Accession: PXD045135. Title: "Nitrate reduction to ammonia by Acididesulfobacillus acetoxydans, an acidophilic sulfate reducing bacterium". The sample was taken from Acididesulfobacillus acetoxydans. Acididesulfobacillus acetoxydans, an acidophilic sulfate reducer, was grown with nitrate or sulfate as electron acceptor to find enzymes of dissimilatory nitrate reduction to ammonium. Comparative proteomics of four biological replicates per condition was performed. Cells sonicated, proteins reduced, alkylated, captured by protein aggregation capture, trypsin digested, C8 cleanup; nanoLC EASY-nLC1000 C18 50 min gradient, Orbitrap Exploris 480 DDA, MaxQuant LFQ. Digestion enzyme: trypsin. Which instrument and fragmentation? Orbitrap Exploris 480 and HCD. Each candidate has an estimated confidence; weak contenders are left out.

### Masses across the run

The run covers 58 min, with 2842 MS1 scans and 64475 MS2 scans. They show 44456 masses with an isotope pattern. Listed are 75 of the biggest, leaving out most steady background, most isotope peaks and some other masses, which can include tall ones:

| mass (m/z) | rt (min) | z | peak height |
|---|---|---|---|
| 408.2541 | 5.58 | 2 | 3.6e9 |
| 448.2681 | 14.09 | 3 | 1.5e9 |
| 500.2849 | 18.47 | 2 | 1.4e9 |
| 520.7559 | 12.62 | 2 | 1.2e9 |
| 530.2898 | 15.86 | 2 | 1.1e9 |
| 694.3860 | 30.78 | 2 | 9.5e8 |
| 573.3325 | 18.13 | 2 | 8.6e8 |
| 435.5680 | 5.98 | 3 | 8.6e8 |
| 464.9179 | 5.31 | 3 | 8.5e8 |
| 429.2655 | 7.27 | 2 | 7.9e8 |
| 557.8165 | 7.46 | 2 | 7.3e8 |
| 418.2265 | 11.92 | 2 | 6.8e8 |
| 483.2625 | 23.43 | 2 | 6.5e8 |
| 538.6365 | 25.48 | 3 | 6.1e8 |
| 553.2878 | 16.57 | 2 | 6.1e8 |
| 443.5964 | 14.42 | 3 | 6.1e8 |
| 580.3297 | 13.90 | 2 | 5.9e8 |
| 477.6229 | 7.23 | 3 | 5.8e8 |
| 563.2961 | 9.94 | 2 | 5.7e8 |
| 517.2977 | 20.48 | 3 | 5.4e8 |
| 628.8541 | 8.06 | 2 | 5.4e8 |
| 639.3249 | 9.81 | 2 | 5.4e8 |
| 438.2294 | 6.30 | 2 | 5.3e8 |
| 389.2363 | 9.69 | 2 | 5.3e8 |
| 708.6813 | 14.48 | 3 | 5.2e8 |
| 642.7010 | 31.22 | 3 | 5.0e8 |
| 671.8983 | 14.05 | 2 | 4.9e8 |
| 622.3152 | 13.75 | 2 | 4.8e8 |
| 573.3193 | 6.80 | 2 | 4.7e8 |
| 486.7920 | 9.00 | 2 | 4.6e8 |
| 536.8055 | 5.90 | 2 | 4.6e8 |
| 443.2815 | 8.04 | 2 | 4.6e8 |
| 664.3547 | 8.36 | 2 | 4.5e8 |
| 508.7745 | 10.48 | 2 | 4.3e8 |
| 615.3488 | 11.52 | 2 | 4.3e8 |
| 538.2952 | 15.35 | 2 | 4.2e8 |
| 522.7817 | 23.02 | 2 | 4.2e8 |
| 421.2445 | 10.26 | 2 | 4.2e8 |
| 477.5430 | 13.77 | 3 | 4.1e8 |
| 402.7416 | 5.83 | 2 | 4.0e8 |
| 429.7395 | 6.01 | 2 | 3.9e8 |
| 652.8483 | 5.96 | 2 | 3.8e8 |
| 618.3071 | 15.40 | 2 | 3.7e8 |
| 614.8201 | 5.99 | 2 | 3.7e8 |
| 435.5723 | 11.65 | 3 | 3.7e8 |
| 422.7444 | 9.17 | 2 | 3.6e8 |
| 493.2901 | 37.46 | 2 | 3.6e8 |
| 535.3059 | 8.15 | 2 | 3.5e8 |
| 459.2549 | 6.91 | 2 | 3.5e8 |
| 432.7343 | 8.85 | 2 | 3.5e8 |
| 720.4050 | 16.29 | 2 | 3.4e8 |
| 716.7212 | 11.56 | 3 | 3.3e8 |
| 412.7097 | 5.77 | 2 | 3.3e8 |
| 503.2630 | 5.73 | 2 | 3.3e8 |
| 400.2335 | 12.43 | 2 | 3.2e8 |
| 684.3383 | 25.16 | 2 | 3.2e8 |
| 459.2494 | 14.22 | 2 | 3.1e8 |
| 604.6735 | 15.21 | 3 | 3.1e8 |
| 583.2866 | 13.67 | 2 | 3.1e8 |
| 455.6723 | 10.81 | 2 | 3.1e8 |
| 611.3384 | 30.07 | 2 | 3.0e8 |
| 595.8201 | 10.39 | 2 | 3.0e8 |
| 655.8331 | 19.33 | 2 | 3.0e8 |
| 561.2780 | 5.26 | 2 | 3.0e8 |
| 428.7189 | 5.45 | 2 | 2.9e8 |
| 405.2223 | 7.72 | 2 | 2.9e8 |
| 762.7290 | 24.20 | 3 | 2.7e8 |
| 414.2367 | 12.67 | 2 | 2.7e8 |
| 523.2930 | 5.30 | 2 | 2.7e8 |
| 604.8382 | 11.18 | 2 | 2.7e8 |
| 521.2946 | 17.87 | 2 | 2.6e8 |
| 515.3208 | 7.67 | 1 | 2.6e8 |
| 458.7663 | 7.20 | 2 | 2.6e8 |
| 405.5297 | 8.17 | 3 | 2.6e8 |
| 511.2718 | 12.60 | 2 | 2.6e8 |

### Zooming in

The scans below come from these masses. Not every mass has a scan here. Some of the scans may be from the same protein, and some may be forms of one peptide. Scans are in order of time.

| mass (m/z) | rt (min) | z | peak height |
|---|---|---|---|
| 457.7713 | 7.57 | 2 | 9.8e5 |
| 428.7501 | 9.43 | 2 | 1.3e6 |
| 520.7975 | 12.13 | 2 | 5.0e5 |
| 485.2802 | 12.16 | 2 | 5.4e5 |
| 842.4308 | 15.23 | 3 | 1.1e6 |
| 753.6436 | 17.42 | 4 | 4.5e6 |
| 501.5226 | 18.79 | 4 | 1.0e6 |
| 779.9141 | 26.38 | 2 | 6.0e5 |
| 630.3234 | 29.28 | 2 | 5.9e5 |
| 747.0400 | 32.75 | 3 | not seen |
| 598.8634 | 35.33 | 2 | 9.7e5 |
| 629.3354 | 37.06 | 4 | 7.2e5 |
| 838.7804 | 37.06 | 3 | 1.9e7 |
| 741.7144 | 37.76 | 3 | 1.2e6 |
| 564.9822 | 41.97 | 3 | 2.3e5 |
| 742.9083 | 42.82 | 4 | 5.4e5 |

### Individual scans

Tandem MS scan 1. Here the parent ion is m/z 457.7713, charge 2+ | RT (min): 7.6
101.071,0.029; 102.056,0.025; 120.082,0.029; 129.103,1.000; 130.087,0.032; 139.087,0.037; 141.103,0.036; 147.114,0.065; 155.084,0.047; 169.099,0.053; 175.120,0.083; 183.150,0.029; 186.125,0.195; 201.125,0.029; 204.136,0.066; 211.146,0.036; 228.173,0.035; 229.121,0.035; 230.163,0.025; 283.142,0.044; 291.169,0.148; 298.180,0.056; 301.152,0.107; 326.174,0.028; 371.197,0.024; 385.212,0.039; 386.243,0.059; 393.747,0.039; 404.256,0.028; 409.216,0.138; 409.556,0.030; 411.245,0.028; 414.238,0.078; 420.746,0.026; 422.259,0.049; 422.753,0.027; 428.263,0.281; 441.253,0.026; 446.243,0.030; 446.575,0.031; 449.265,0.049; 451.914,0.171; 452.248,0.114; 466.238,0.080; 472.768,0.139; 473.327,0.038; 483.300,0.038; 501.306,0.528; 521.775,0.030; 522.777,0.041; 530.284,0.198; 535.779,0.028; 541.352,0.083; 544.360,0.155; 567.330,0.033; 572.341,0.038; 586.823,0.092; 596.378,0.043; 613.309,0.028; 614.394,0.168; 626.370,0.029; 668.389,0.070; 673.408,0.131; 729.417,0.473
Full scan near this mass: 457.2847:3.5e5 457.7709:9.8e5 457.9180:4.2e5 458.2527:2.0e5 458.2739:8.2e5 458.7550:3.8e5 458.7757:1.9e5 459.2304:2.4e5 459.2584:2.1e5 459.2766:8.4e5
Matches:
  GKDLPLSGK (almost certain)
Protein: NAD(P)H:quinone oxidoreductase (DEACI_0812, A0A8S0W9Q2)
Labelled peaks:
* 129.103 = y1-H2O+
* 130.087 = y1-NH3+
* 147.114 = y1+
* 169.099 = b2-NH3+
* 186.125 = b2+
* 204.136 = y2+
* 283.142 = b3-H2O+
* 291.169 = y3+
* 298.180 = int PLS
* 301.152 = b3+
* 326.174 = int DLP
* 386.243 = y4-H2O+
* 404.256 = y4+
* 414.238 = b4+
* 420.746 = y8-NH3++
* 449.265 = prec-NH3++
* 483.300 = y5-H2O+
* 501.306 = y5+
* 596.378 = y6-H2O+
* 614.394 = y6+
* 729.417 = y7+
Probably mixed in: AGLEAAVKR, 2+, precursor 457.78. Ions: y1+ 175.120, b4+ 371.197, y4+ 473.327, y5+ 544.360, y6+ 673.408

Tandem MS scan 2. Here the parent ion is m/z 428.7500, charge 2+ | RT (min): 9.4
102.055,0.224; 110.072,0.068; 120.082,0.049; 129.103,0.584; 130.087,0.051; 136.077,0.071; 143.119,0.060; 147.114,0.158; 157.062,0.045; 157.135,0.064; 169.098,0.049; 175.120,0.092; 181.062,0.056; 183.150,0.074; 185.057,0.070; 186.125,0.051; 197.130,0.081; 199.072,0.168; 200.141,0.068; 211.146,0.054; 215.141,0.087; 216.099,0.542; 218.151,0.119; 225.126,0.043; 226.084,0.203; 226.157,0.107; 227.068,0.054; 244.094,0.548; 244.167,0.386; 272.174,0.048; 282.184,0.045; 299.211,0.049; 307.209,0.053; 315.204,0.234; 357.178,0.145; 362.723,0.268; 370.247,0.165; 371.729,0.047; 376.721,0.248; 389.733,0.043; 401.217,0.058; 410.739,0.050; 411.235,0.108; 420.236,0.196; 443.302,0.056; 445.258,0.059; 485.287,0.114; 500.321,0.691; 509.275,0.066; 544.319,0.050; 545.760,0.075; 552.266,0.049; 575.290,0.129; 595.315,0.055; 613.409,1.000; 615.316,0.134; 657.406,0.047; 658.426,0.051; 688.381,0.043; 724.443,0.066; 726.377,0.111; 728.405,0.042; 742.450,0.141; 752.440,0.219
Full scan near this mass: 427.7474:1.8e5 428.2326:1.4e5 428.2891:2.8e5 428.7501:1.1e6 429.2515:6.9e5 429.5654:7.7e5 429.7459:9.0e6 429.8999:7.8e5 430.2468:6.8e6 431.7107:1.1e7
Matches:
  NELGKAPK (almost certain)
Protein: Alanine-tRNA ligase (DEACI_0961, A0A8S0XCJ8)
Labelled peaks:
* 102.055 = imm E
* 129.103 = y1-H2O+
* 130.087 = y1-NH3+
* 147.114 = y1+
* 169.098 = int AP
* 186.125 = int GK
* 200.141 = int KA
* 216.099 = a2+
* 226.084 = b2-H2O+
* 226.157 = y2-H2O+
* 227.068 = b2-NH3+
* 244.094 = b2+
* 244.167 = y2+
* 299.211 = int LGK
* 307.209 = y6++
* 315.204 = y3+
* 357.178 = b3+
* 362.723 = y7-H2O++
* 370.247 = int LGKA
* 371.729 = y7++
* 420.236 = prec-NH3++
* 443.302 = y4+
* 500.321 = y5+
* 595.315 = b6-H2O+
* 613.409 = y6+
* 724.443 = y7-H2O+
* 742.450 = y7+

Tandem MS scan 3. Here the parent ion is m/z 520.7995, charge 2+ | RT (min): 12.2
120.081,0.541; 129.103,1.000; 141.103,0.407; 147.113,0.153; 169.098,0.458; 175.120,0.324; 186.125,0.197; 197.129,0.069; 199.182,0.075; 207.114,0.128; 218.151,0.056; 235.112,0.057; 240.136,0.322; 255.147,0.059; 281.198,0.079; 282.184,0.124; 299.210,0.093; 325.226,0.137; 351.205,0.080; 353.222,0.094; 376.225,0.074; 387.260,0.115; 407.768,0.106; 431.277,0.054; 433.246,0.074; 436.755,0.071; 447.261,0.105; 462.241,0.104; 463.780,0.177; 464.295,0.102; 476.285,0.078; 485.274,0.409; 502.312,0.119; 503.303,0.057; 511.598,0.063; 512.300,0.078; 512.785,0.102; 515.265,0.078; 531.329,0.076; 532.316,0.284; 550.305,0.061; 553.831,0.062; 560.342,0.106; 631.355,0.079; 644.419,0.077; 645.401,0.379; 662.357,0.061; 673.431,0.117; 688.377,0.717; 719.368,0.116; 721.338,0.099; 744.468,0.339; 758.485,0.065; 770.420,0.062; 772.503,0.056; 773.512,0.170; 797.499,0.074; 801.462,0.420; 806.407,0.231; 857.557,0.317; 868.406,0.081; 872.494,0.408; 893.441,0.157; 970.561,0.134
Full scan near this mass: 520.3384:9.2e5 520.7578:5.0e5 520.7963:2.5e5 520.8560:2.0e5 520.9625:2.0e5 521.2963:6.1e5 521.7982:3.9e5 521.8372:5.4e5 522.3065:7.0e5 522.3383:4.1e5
Matches:
  APALGEAAGKR (almost certain)
Protein: Protein MutL (DEACI_0130, A0A8S0WKN9)
Labelled peaks:
* 141.103 = a2+
* 169.098 = b2+
* 175.120 = y1+
* 240.136 = b3+
* 282.184 = int PAL
* 325.226 = a4+
* 353.222 = b4+
* 431.277 = y4+
* 436.755 = y9++
* 502.312 = y5+
* 631.355 = y6+
* 688.377 = y7+
* 801.462 = y8+
* 872.494 = y9+

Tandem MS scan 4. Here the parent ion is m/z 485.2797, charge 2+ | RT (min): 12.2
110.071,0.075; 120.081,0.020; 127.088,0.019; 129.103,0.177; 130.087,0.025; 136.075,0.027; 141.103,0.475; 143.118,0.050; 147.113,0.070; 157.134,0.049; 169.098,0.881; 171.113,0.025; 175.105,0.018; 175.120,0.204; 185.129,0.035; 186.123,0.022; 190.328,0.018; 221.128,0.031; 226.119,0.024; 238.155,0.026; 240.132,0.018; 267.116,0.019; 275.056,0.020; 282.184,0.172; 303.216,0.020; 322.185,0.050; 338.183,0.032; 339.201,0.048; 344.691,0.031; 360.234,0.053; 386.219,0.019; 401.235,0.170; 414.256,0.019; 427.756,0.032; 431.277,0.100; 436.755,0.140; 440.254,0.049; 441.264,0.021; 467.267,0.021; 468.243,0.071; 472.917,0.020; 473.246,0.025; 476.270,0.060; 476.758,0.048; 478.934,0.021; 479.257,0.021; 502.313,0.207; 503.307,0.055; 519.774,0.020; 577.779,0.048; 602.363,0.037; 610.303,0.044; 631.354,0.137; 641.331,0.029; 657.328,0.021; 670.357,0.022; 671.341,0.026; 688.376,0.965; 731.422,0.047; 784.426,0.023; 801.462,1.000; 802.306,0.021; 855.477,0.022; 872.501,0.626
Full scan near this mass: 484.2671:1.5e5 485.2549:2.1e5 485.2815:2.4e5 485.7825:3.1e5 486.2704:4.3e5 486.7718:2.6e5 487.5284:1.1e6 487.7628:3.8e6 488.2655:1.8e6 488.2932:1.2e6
Relative to scan 3, the neutral mass is about 71.04 Da lighter. Recurring here: scan 3's y1+, y4+, y5+, y6+, y7+, y8+, y9+ and y9++. Shifted by that mass: scan 3's b3+ to 169.098 (b2+ here), b4+ to 282.184 (b3+ here).
Matches:
  PALGEAAGKR (almost certain)
Protein: Protein MutL (DEACI_0130, A0A8S0WKN9)
Labelled peaks:
* 141.103 = a2+
* 143.118 = int LG-CO
* 157.134 = int AL-CO
* 169.098 = b2+
* 171.113 = int LG
* 175.120 = y1+
* 185.129 = int AL
* 186.123 = int GK
* 282.184 = b3+
* 303.216 = y2+
* 339.201 = b4+
* 344.691 = y7++
* 360.234 = y3+
* 401.235 = y8++
* 431.277 = y4+
* 436.755 = y9++
* 440.254 = a5+
* 468.243 = b5+
* 476.270 = prec-H2O++
* 502.313 = y5+
* 631.354 = y6+
* 670.357 = y7-H2O+
* 671.341 = y7-NH3+
* 688.376 = y7+
* 784.426 = y8-NH3+
* 801.462 = y8+
* 855.477 = y9-NH3+
* 872.501 = y9+

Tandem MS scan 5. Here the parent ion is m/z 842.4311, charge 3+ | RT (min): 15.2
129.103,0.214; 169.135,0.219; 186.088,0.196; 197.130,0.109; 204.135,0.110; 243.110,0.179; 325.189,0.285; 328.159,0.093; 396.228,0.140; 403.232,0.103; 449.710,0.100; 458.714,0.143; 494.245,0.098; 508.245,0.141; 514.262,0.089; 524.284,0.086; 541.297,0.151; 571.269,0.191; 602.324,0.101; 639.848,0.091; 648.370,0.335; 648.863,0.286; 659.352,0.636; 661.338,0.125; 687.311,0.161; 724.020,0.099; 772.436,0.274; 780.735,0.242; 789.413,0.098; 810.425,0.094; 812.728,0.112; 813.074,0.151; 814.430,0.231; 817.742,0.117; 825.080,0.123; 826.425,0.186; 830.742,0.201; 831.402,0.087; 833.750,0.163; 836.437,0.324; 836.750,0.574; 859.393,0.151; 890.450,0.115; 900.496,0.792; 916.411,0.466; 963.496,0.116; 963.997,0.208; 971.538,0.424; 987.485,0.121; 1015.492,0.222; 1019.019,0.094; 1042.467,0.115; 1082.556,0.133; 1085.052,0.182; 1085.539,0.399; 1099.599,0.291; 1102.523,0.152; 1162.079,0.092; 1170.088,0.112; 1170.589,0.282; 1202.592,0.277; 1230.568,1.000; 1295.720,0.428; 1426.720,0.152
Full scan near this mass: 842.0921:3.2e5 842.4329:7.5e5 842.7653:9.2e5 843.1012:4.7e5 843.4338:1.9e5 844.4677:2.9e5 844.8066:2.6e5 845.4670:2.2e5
Matches:
  GARGETDTAGVSGAPVQAGAIGAQAQGK (almost certain)
Protein: Glycosyl transferase group 1 (DEACI_0251, A0A8S0Y1L7)
Labelled peaks:
* 129.103 = y1-H2O+
* 169.135 = int PV-CO
* 186.088 = int QG
* 197.130 = int PV
* 204.135 = y2+
* 325.189 = int PVQ
* 396.228 = int APVQ
* 403.232 = y4+
* 449.710 = b10-H2O++
* 458.714 = b10++
* 508.245 = b11++
* 514.262 = y5-NH3+
* 524.284 = int PVQAGA
* 571.269 = b13-H2O++
* 602.324 = y6+
* 639.848 = y14-NH3++
* 648.370 = y14++
* 659.352 = y7+
* 687.311 = b7+
* 772.436 = y8+
* 831.402 = a9+
* 836.437 = prec-H2O+++
* 836.750 = prec-NH3+++
* 859.393 = b9+
* 900.496 = y10+
* 916.411 = b10+
* 971.538 = y11+
* 1015.492 = b11+
* 1019.019 = y23-H2O++
* 1082.556 = y12-NH3+
* 1099.599 = y12+
* 1102.523 = b12+
* 1202.592 = a14+
* 1230.568 = b14+
* 1295.720 = y14+
* 1426.720 = b16+

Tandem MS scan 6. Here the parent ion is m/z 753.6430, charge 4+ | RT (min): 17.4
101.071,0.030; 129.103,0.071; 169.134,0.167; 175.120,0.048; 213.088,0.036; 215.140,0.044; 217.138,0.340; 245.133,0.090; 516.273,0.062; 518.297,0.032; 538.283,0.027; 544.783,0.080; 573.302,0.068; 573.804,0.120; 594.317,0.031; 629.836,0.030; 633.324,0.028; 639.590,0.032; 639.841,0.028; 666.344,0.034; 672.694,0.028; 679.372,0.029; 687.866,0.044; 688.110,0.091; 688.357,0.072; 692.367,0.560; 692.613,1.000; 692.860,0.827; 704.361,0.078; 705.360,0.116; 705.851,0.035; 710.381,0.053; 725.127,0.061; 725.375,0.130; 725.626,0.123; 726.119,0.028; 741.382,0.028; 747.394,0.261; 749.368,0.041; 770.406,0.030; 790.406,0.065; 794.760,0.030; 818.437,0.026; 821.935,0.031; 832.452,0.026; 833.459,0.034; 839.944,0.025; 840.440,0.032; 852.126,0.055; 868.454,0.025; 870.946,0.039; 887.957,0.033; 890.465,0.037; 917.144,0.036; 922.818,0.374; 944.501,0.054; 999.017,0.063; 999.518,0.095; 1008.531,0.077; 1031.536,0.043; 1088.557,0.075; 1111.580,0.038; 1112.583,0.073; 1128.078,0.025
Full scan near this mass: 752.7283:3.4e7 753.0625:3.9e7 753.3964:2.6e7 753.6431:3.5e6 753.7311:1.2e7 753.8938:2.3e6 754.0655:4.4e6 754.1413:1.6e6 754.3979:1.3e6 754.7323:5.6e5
Matches:
  GARGETDTAGVSGAPVQAGAIGAQAQGKATGTR (about even)
Protein: Glycosyl transferase group 1 (DEACI_0251, A0A8S0Y1L7), if the peptide is right
Labelled peaks:
* 101.071 = a2+
* 175.120 = y1+
* 544.783 = y11++
* 573.302 = y12++
* 629.836 = y13++
* 666.344 = y22+++
* 749.368 = prec-NH3++++
* 818.437 = y8+
* 999.017 = y22++
* 999.518 = y10-H2O+
* 1088.557 = y11+
* 1112.583 = y25++

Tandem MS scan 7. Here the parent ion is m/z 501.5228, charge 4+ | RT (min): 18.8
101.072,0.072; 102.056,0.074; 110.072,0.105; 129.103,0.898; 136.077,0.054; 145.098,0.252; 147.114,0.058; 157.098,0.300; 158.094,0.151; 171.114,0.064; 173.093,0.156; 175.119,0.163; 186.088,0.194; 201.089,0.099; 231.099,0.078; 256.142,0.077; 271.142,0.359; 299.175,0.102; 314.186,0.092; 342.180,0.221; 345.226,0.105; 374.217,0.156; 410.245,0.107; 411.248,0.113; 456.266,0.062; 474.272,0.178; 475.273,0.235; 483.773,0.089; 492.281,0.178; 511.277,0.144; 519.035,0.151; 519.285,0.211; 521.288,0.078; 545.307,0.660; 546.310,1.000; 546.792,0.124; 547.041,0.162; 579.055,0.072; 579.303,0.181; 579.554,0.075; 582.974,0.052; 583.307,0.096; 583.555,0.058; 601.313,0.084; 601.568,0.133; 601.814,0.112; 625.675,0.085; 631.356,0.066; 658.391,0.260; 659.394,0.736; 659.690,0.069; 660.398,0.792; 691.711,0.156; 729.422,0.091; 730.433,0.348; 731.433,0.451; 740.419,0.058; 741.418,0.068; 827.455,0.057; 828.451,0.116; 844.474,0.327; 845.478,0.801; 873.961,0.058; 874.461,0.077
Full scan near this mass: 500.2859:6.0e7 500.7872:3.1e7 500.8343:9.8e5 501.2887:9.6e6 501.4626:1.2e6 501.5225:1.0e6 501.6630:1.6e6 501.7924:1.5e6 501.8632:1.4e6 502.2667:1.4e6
Matches:
  VATHVTEADIAEQHIGIAK (about even)
Protein: 4-hydroxy-2-oxovalerate aldolase (DEACI_1575, A0A8S0WFD0), if the peptide is right
Labelled peaks:
* 101.072 = imm Q
* 102.056 = imm E
* 110.072 = imm H
* 129.103 = y1-H2O+
* 147.114 = y1+
* 171.114 = b2+
* 299.175 = y8+++
* 483.773 = y9++
Probably mixed in: GVNALAEAVR, 2+, precursor 500.28. Ions: b2+ 157.098, y1+ 175.119, b3+ 271.142, b4+ 342.180, y3+ 345.226, y5+ 545.307, y6+ 658.391, y7+ 729.422

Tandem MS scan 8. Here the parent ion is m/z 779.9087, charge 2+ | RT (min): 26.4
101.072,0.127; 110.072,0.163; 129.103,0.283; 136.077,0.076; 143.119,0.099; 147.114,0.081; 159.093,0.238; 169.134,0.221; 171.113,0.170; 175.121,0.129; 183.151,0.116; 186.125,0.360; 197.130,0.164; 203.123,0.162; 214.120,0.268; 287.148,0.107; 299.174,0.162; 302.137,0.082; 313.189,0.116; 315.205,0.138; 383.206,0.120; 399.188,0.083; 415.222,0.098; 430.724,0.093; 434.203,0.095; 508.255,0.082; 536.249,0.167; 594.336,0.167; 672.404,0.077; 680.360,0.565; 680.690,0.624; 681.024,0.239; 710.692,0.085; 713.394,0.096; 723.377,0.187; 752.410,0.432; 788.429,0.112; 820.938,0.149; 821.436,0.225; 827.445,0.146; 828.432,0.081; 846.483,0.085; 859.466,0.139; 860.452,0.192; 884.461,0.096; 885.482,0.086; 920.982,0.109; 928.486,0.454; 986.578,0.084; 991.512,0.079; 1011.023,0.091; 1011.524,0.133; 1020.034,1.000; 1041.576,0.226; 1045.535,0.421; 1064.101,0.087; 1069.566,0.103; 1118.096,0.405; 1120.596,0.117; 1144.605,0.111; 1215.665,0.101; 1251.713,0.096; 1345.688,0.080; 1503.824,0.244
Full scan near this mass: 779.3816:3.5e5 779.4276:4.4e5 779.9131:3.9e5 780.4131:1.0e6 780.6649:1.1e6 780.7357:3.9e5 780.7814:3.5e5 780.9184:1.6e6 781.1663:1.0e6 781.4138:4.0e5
Matches:
  ITEAVGEALQLGRSD (highly likely)
Protein: Alanine-tRNA ligase (DEACI_0961, A0A8S0XCJ8)
Labelled peaks:
* 101.072 = imm Q
* 197.130 = b2-H2O+
* 415.222 = b4+
* 434.203 = y4+
* 713.394 = b14++
* 723.377 = y14++
* 788.429 = y7+
* 859.466 = y8+
* 1045.535 = y10+
* 1144.605 = y11+

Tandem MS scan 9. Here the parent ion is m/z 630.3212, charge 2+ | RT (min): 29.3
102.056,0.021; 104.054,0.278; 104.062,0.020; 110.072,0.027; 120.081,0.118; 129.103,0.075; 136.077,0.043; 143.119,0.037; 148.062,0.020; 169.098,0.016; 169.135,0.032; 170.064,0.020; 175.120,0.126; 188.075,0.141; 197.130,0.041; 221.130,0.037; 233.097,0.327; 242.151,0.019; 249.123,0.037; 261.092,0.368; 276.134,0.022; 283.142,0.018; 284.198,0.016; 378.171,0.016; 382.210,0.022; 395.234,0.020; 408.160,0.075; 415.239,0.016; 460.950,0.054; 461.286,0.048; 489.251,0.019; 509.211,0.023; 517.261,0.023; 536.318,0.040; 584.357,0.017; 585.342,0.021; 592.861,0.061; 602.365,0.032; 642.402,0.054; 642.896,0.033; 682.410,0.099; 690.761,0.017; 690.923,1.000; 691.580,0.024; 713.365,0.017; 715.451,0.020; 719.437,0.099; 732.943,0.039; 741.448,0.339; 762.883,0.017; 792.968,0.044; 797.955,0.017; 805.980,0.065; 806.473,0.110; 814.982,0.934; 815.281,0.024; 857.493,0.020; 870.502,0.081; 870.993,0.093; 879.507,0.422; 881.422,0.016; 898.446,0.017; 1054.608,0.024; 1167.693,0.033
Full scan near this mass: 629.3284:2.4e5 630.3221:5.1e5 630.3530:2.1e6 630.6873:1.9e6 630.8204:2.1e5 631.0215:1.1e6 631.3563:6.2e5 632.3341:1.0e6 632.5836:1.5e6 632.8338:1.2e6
Matches:
  PANSFPVANLTE (about even)
Protein: Uncharacterized protein (DEACI_0428, A0A8S0W6F5), if the peptide is right
Labelled peaks:
* 102.056 = imm E
* 120.081 = imm F
* 148.062 = y1+
* 169.098 = b2+
* 283.142 = b3+
* 713.365 = b7+
* 881.422 = b9-NH3+
* 898.446 = b9+

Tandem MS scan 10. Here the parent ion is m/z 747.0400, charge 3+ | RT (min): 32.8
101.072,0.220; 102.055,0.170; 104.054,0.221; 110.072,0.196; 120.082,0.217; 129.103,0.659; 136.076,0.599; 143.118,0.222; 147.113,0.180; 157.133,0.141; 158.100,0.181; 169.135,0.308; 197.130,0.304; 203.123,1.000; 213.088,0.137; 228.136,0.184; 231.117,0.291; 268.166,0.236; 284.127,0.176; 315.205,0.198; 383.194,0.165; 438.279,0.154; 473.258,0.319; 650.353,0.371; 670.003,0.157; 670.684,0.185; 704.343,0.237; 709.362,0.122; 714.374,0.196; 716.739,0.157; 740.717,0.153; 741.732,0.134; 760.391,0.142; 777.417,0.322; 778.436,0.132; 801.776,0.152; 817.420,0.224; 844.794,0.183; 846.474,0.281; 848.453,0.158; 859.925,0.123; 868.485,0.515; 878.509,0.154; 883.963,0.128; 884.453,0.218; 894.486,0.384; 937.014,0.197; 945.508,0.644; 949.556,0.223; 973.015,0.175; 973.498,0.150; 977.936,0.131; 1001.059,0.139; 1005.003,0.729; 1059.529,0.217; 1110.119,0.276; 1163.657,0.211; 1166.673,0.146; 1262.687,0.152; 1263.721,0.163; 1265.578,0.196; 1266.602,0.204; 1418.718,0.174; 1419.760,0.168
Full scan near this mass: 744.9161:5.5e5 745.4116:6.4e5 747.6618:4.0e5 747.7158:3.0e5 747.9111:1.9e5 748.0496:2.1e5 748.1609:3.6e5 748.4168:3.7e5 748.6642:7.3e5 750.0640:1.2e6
Matches:
  MVGGQEDM(ox)IVDVAYQLAQKK (highly likely)
Protein: 4-hydroxy-2-oxovalerate aldolase (DEACI_1575, A0A8S0WFD0)
Labelled peaks:
* 101.072 = imm Q
* 102.055 = imm E
* 104.054 = imm M
* 129.103 = y1-H2O+
* 136.076 = imm Y
* 147.113 = y1+
* 203.123 = a2+
* 231.117 = b2+
* 878.509 = y7+
* 883.963 = y15++
* 949.556 = y8+
* 1005.003 = y18++
* 1163.657 = y10+
* 1262.687 = y11+
Probably mixed in: GIPVAPADVPVYNPAFDVTPAK, 3+, precursor 746.74. Ions: b3+ 268.166, y3+ 315.205, y7+ 777.417, y8+ 848.453, y9+ 945.508

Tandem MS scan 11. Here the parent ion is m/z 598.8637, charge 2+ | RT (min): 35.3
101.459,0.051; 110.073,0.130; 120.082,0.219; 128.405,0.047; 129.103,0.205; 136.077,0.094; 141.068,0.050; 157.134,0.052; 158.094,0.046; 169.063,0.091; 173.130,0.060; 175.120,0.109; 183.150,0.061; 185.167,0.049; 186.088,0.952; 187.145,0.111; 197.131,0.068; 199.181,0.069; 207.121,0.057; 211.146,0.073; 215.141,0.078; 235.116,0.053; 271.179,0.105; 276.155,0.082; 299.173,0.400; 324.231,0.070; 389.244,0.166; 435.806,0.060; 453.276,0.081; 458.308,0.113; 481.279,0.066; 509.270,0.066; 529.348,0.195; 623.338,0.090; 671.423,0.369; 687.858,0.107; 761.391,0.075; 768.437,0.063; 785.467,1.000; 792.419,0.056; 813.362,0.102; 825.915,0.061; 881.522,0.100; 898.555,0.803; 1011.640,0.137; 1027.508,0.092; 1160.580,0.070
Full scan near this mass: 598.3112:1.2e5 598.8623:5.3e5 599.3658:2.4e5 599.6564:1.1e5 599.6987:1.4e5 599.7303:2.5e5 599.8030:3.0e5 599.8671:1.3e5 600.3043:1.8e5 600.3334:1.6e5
Matches:
  ANILNAAAGLLR (almost certain)
Protein: Aldehyde dehydrogenase family (DEACI_3490, A0A8S0WA14)
Labelled peaks:
* 158.094 = a2+
* 169.063 = b2-NH3+
* 175.120 = y1+
* 186.088 = b2+
* 271.179 = a3+
* 299.173 = b3+
* 458.308 = y4+
* 509.270 = b5-NH3+
* 529.348 = y5+
* 671.423 = y7+
* 768.437 = y8-NH3+
* 785.467 = y8+
* 881.522 = y9-NH3+
* 898.555 = y9+
* 1011.640 = y10+

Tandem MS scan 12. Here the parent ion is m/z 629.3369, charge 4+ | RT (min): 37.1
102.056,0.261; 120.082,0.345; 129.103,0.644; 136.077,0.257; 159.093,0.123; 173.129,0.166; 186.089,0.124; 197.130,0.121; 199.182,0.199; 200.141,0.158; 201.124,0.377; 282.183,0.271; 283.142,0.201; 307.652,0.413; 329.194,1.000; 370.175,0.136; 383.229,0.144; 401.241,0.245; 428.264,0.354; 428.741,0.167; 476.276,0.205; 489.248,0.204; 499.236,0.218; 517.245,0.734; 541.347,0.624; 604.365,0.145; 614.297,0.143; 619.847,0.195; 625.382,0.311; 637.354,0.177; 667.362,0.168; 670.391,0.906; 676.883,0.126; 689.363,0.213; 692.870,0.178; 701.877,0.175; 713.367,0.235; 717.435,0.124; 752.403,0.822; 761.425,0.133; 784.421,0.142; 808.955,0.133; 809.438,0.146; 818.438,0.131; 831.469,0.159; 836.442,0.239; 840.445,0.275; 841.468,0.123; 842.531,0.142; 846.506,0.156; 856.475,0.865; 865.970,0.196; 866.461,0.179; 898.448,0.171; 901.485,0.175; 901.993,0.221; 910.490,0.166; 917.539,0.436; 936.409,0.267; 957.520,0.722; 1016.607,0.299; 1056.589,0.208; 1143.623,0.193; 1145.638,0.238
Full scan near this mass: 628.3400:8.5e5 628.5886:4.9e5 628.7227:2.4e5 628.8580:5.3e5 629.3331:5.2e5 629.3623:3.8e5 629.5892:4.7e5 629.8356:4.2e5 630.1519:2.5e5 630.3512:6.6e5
Matches:
  PANSFPVANLTEQEVAEIKSLEK (almost certain)
Protein: Uncharacterized protein (DEACI_0428, A0A8S0W6F5)
Labelled peaks:
* 102.056 = imm E
* 120.082 = imm F
* 129.103 = y1-H2O+
* 283.142 = b3+
* 370.175 = b4+
* 476.276 = y4+
* 489.248 = a5+
* 499.236 = b5-H2O+
* 517.245 = b5+
* 604.365 = y5+
* 614.297 = b6+
* 637.354 = y11++
* 692.870 = y12-H2O++
* 701.877 = y12++
* 713.367 = b7+
* 752.403 = y13++
* 808.955 = y14++
* 846.506 = y7+
* 865.970 = y15++
* 898.448 = b9+
* 901.485 = y16++
* 901.993 = y16++ iso1
* 917.539 = y8+
* 1016.607 = y9+
Probably mixed in: LSVTWELVPGR, 2+, precursor 628.86. Ions: b2+ 201.124, y3+ 329.194, b4+ 401.241, y4+ 428.264, y5+ 541.347, y6+ 670.391, y7+ 856.475, y8+ 957.520, y9+ 1056.589, y10+ 1143.623

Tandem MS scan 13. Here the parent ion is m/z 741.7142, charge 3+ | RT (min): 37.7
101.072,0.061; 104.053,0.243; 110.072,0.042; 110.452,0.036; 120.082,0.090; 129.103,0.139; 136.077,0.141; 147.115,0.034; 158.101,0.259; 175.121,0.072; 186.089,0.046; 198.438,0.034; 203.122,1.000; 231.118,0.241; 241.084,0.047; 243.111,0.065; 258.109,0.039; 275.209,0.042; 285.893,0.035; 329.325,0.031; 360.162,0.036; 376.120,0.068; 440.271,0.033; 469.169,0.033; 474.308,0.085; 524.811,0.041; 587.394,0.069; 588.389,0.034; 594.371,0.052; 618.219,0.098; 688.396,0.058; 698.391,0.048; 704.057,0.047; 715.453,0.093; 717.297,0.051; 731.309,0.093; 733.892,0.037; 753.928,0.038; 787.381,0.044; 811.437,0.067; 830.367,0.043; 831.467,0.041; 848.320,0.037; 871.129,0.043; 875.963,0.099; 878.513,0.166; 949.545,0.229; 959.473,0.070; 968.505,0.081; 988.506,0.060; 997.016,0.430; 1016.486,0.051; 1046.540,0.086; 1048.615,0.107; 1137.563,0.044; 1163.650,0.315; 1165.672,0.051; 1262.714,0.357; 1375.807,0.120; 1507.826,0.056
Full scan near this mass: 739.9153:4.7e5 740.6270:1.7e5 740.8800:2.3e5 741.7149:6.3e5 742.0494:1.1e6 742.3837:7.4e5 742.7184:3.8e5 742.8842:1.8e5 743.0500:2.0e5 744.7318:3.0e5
Compared with scan 10, this peptide measures about 15.98 Da lighter. Shared peaks include scan 10's b2+, y1+, y7+, y8+, y10+ and y11+. Moved by the same mass, divided by the ion's charge: scan 10's y15++ to 875.963, y18++ to 997.016.
Matches:
  MVGGQEDMIVDVAYQLAQKK (almost certain)
Protein: 4-hydroxy-2-oxovalerate aldolase (DEACI_1575, A0A8S0WFD0)
Labelled peaks:
* 101.072 = imm Q
* 104.053 = imm M
* 129.103 = y1-H2O+
* 136.077 = imm Y
* 147.115 = y1+
* 186.089 = int GQ
* 203.122 = a2+
* 231.118 = b2+
* 243.111 = int GGQ
* 258.109 = int QE
* 275.209 = y2+
* 360.162 = int DMI
* 376.120 = int EDM
* 474.308 = y4+
* 524.811 = y9++
* 587.394 = y5+
* 688.396 = y12++
* 715.453 = y6+
* 717.297 = b7+
* 753.928 = y13++
* 811.437 = y14++
* 848.320 = b8+
* 875.963 = y15++
* 878.513 = y7+
* 949.545 = y8+
* 968.505 = y17++
* 988.506 = y18-NH3++
* 997.016 = y18++
* 1046.540 = y19++
* 1048.615 = y9+
* 1163.650 = y10+
* 1262.714 = y11+
* 1375.807 = y12+

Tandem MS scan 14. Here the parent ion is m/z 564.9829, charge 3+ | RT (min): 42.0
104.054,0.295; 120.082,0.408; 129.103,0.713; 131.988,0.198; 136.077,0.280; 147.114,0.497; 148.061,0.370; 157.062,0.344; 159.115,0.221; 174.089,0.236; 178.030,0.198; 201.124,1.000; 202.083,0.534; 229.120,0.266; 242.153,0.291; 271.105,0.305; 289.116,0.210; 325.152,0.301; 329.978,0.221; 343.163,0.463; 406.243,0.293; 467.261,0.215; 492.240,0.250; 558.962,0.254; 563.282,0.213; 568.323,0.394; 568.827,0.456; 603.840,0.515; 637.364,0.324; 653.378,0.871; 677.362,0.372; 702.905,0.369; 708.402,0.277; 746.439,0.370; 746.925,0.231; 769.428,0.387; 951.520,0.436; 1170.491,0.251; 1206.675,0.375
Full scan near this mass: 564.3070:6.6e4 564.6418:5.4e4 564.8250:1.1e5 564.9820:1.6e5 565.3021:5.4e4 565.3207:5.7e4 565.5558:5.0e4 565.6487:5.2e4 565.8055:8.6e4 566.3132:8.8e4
Matches:
  SNSVVAAIDKALDYVK (almost certain)
Protein: DNA polymerase III, clamp loader complex, gamma/delta/delta subunit, C-terminal (DEACI_1484, A0A8S0WG33)
Labelled peaks:
* 129.103 = y1-H2O+
* 136.077 = imm Y
* 147.114 = y1+
* 174.089 = a2+
* 201.124 = int ID-CO
* 202.083 = b2+
* 229.120 = int ID
* 242.153 = int VAA
* 271.105 = b3-H2O+
* 289.116 = b3+
* 467.261 = y8-H2O++
* 568.323 = y10++
* 568.827 = y10++ iso1
* 603.840 = y11++
* 637.364 = y5+
* 653.378 = y12++
* 702.905 = y13++
* 708.402 = y6+
* 746.439 = y14++
* 951.520 = y8+
* 1206.675 = y11+

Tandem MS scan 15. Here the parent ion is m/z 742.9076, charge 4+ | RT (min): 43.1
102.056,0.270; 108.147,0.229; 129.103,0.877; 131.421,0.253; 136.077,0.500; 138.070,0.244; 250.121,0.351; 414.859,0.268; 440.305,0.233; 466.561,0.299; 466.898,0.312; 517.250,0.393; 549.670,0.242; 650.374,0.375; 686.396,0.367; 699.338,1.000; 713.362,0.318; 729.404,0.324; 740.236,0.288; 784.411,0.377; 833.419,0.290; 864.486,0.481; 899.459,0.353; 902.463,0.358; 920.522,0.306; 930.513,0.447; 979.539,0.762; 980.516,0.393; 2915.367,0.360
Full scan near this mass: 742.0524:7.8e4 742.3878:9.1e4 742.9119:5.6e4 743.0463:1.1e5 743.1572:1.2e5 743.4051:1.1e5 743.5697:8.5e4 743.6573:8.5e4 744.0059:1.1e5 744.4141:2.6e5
Relative to scan 12, this peptide measures about 454.28 Da heavier. Recurring here: scan 12's b5+ and b7+. Moved by the same mass, divided by the ion's charge: scan 12's y11++ to 864.486 (y15++ here), y13++ to 979.539 (y17++ here).
Matches:
  PANSFPVANLTEQEVAEIKSLEKALNR (about even)
Protein: Uncharacterized protein (DEACI_0428, A0A8S0W6F5), if the peptide is right
Labelled peaks:
* 102.056 = imm E
* 517.250 = b5+
* 686.396 = y12++
* 713.362 = b7+
* 784.411 = b8+
* 864.486 = y15++
* 979.539 = y17++

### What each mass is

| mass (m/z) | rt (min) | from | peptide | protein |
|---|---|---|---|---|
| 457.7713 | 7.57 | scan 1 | GKDLPLSGK | NAD(P)H:quinone oxidoreductase (A0A8S0W9Q2) |
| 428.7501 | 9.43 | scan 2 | NELGKAPK | Alanine-tRNA ligase (A0A8S0XCJ8) |
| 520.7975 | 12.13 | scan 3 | APALGEAAGKR | Protein MutL (A0A8S0WKN9) |
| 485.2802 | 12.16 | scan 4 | PALGEAAGKR | Protein MutL (A0A8S0WKN9) |
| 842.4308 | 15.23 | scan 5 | GARGETDTAGVSGAPVQAGAIGAQAQGK | Glycosyl transferase group 1 (A0A8S0Y1L7) |
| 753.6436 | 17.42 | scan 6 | GARGETDTAGVSGAPVQAGAIGAQAQGKATGTR (uncertain) | Glycosyl transferase group 1 (A0A8S0Y1L7), if the peptide is right |
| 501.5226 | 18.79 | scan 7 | VATHVTEADIAEQHIGIAK (uncertain) | 4-hydroxy-2-oxovalerate aldolase (A0A8S0WFD0), if the peptide is right |
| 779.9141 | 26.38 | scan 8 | ITEAVGEALQLGRSD | Alanine-tRNA ligase (A0A8S0XCJ8) |
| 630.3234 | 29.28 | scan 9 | PANSFPVANLTE (only a guess) | Uncharacterized protein (A0A8S0W6F5), if the peptide is right |
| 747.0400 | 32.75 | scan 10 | MVGGQEDM(ox)IVDVAYQLAQKK | 4-hydroxy-2-oxovalerate aldolase (A0A8S0WFD0) |
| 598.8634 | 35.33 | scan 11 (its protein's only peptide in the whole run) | ANILNAAAGLLR | Aldehyde dehydrogenase family (A0A8S0WA14) (rests on one peptide) |
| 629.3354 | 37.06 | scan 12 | PANSFPVANLTEQEVAEIKSLEK | Uncharacterized protein (A0A8S0W6F5) |
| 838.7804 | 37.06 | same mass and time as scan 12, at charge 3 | PANSFPVANLTEQEVAEIKSLEK | Uncharacterized protein (A0A8S0W6F5) |
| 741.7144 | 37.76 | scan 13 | MVGGQEDMIVDVAYQLAQKK | 4-hydroxy-2-oxovalerate aldolase (A0A8S0WFD0) |
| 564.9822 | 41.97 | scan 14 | SNSVVAAIDKALDYVK | DNA polymerase III, clamp loader complex, gamma/delta/delta subunit, C-terminal (A0A8S0WG33) |
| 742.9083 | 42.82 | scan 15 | PANSFPVANLTEQEVAEIKSLEKALNR (uncertain) | Uncharacterized protein (A0A8S0W6F5), if the peptide is right |

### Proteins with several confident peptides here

- Scans 2 and 8: 2 peptides of Alanine-tRNA ligase (DEACI_0961, A0A8S0XCJ8). These scans cover residues 6-13 and 307-321 of its 321 residues.
- Scans 3 and 4: 2 peptides of Protein MutL (DEACI_0130, A0A8S0WKN9). These scans cover residues 300-310 of its 469 residues.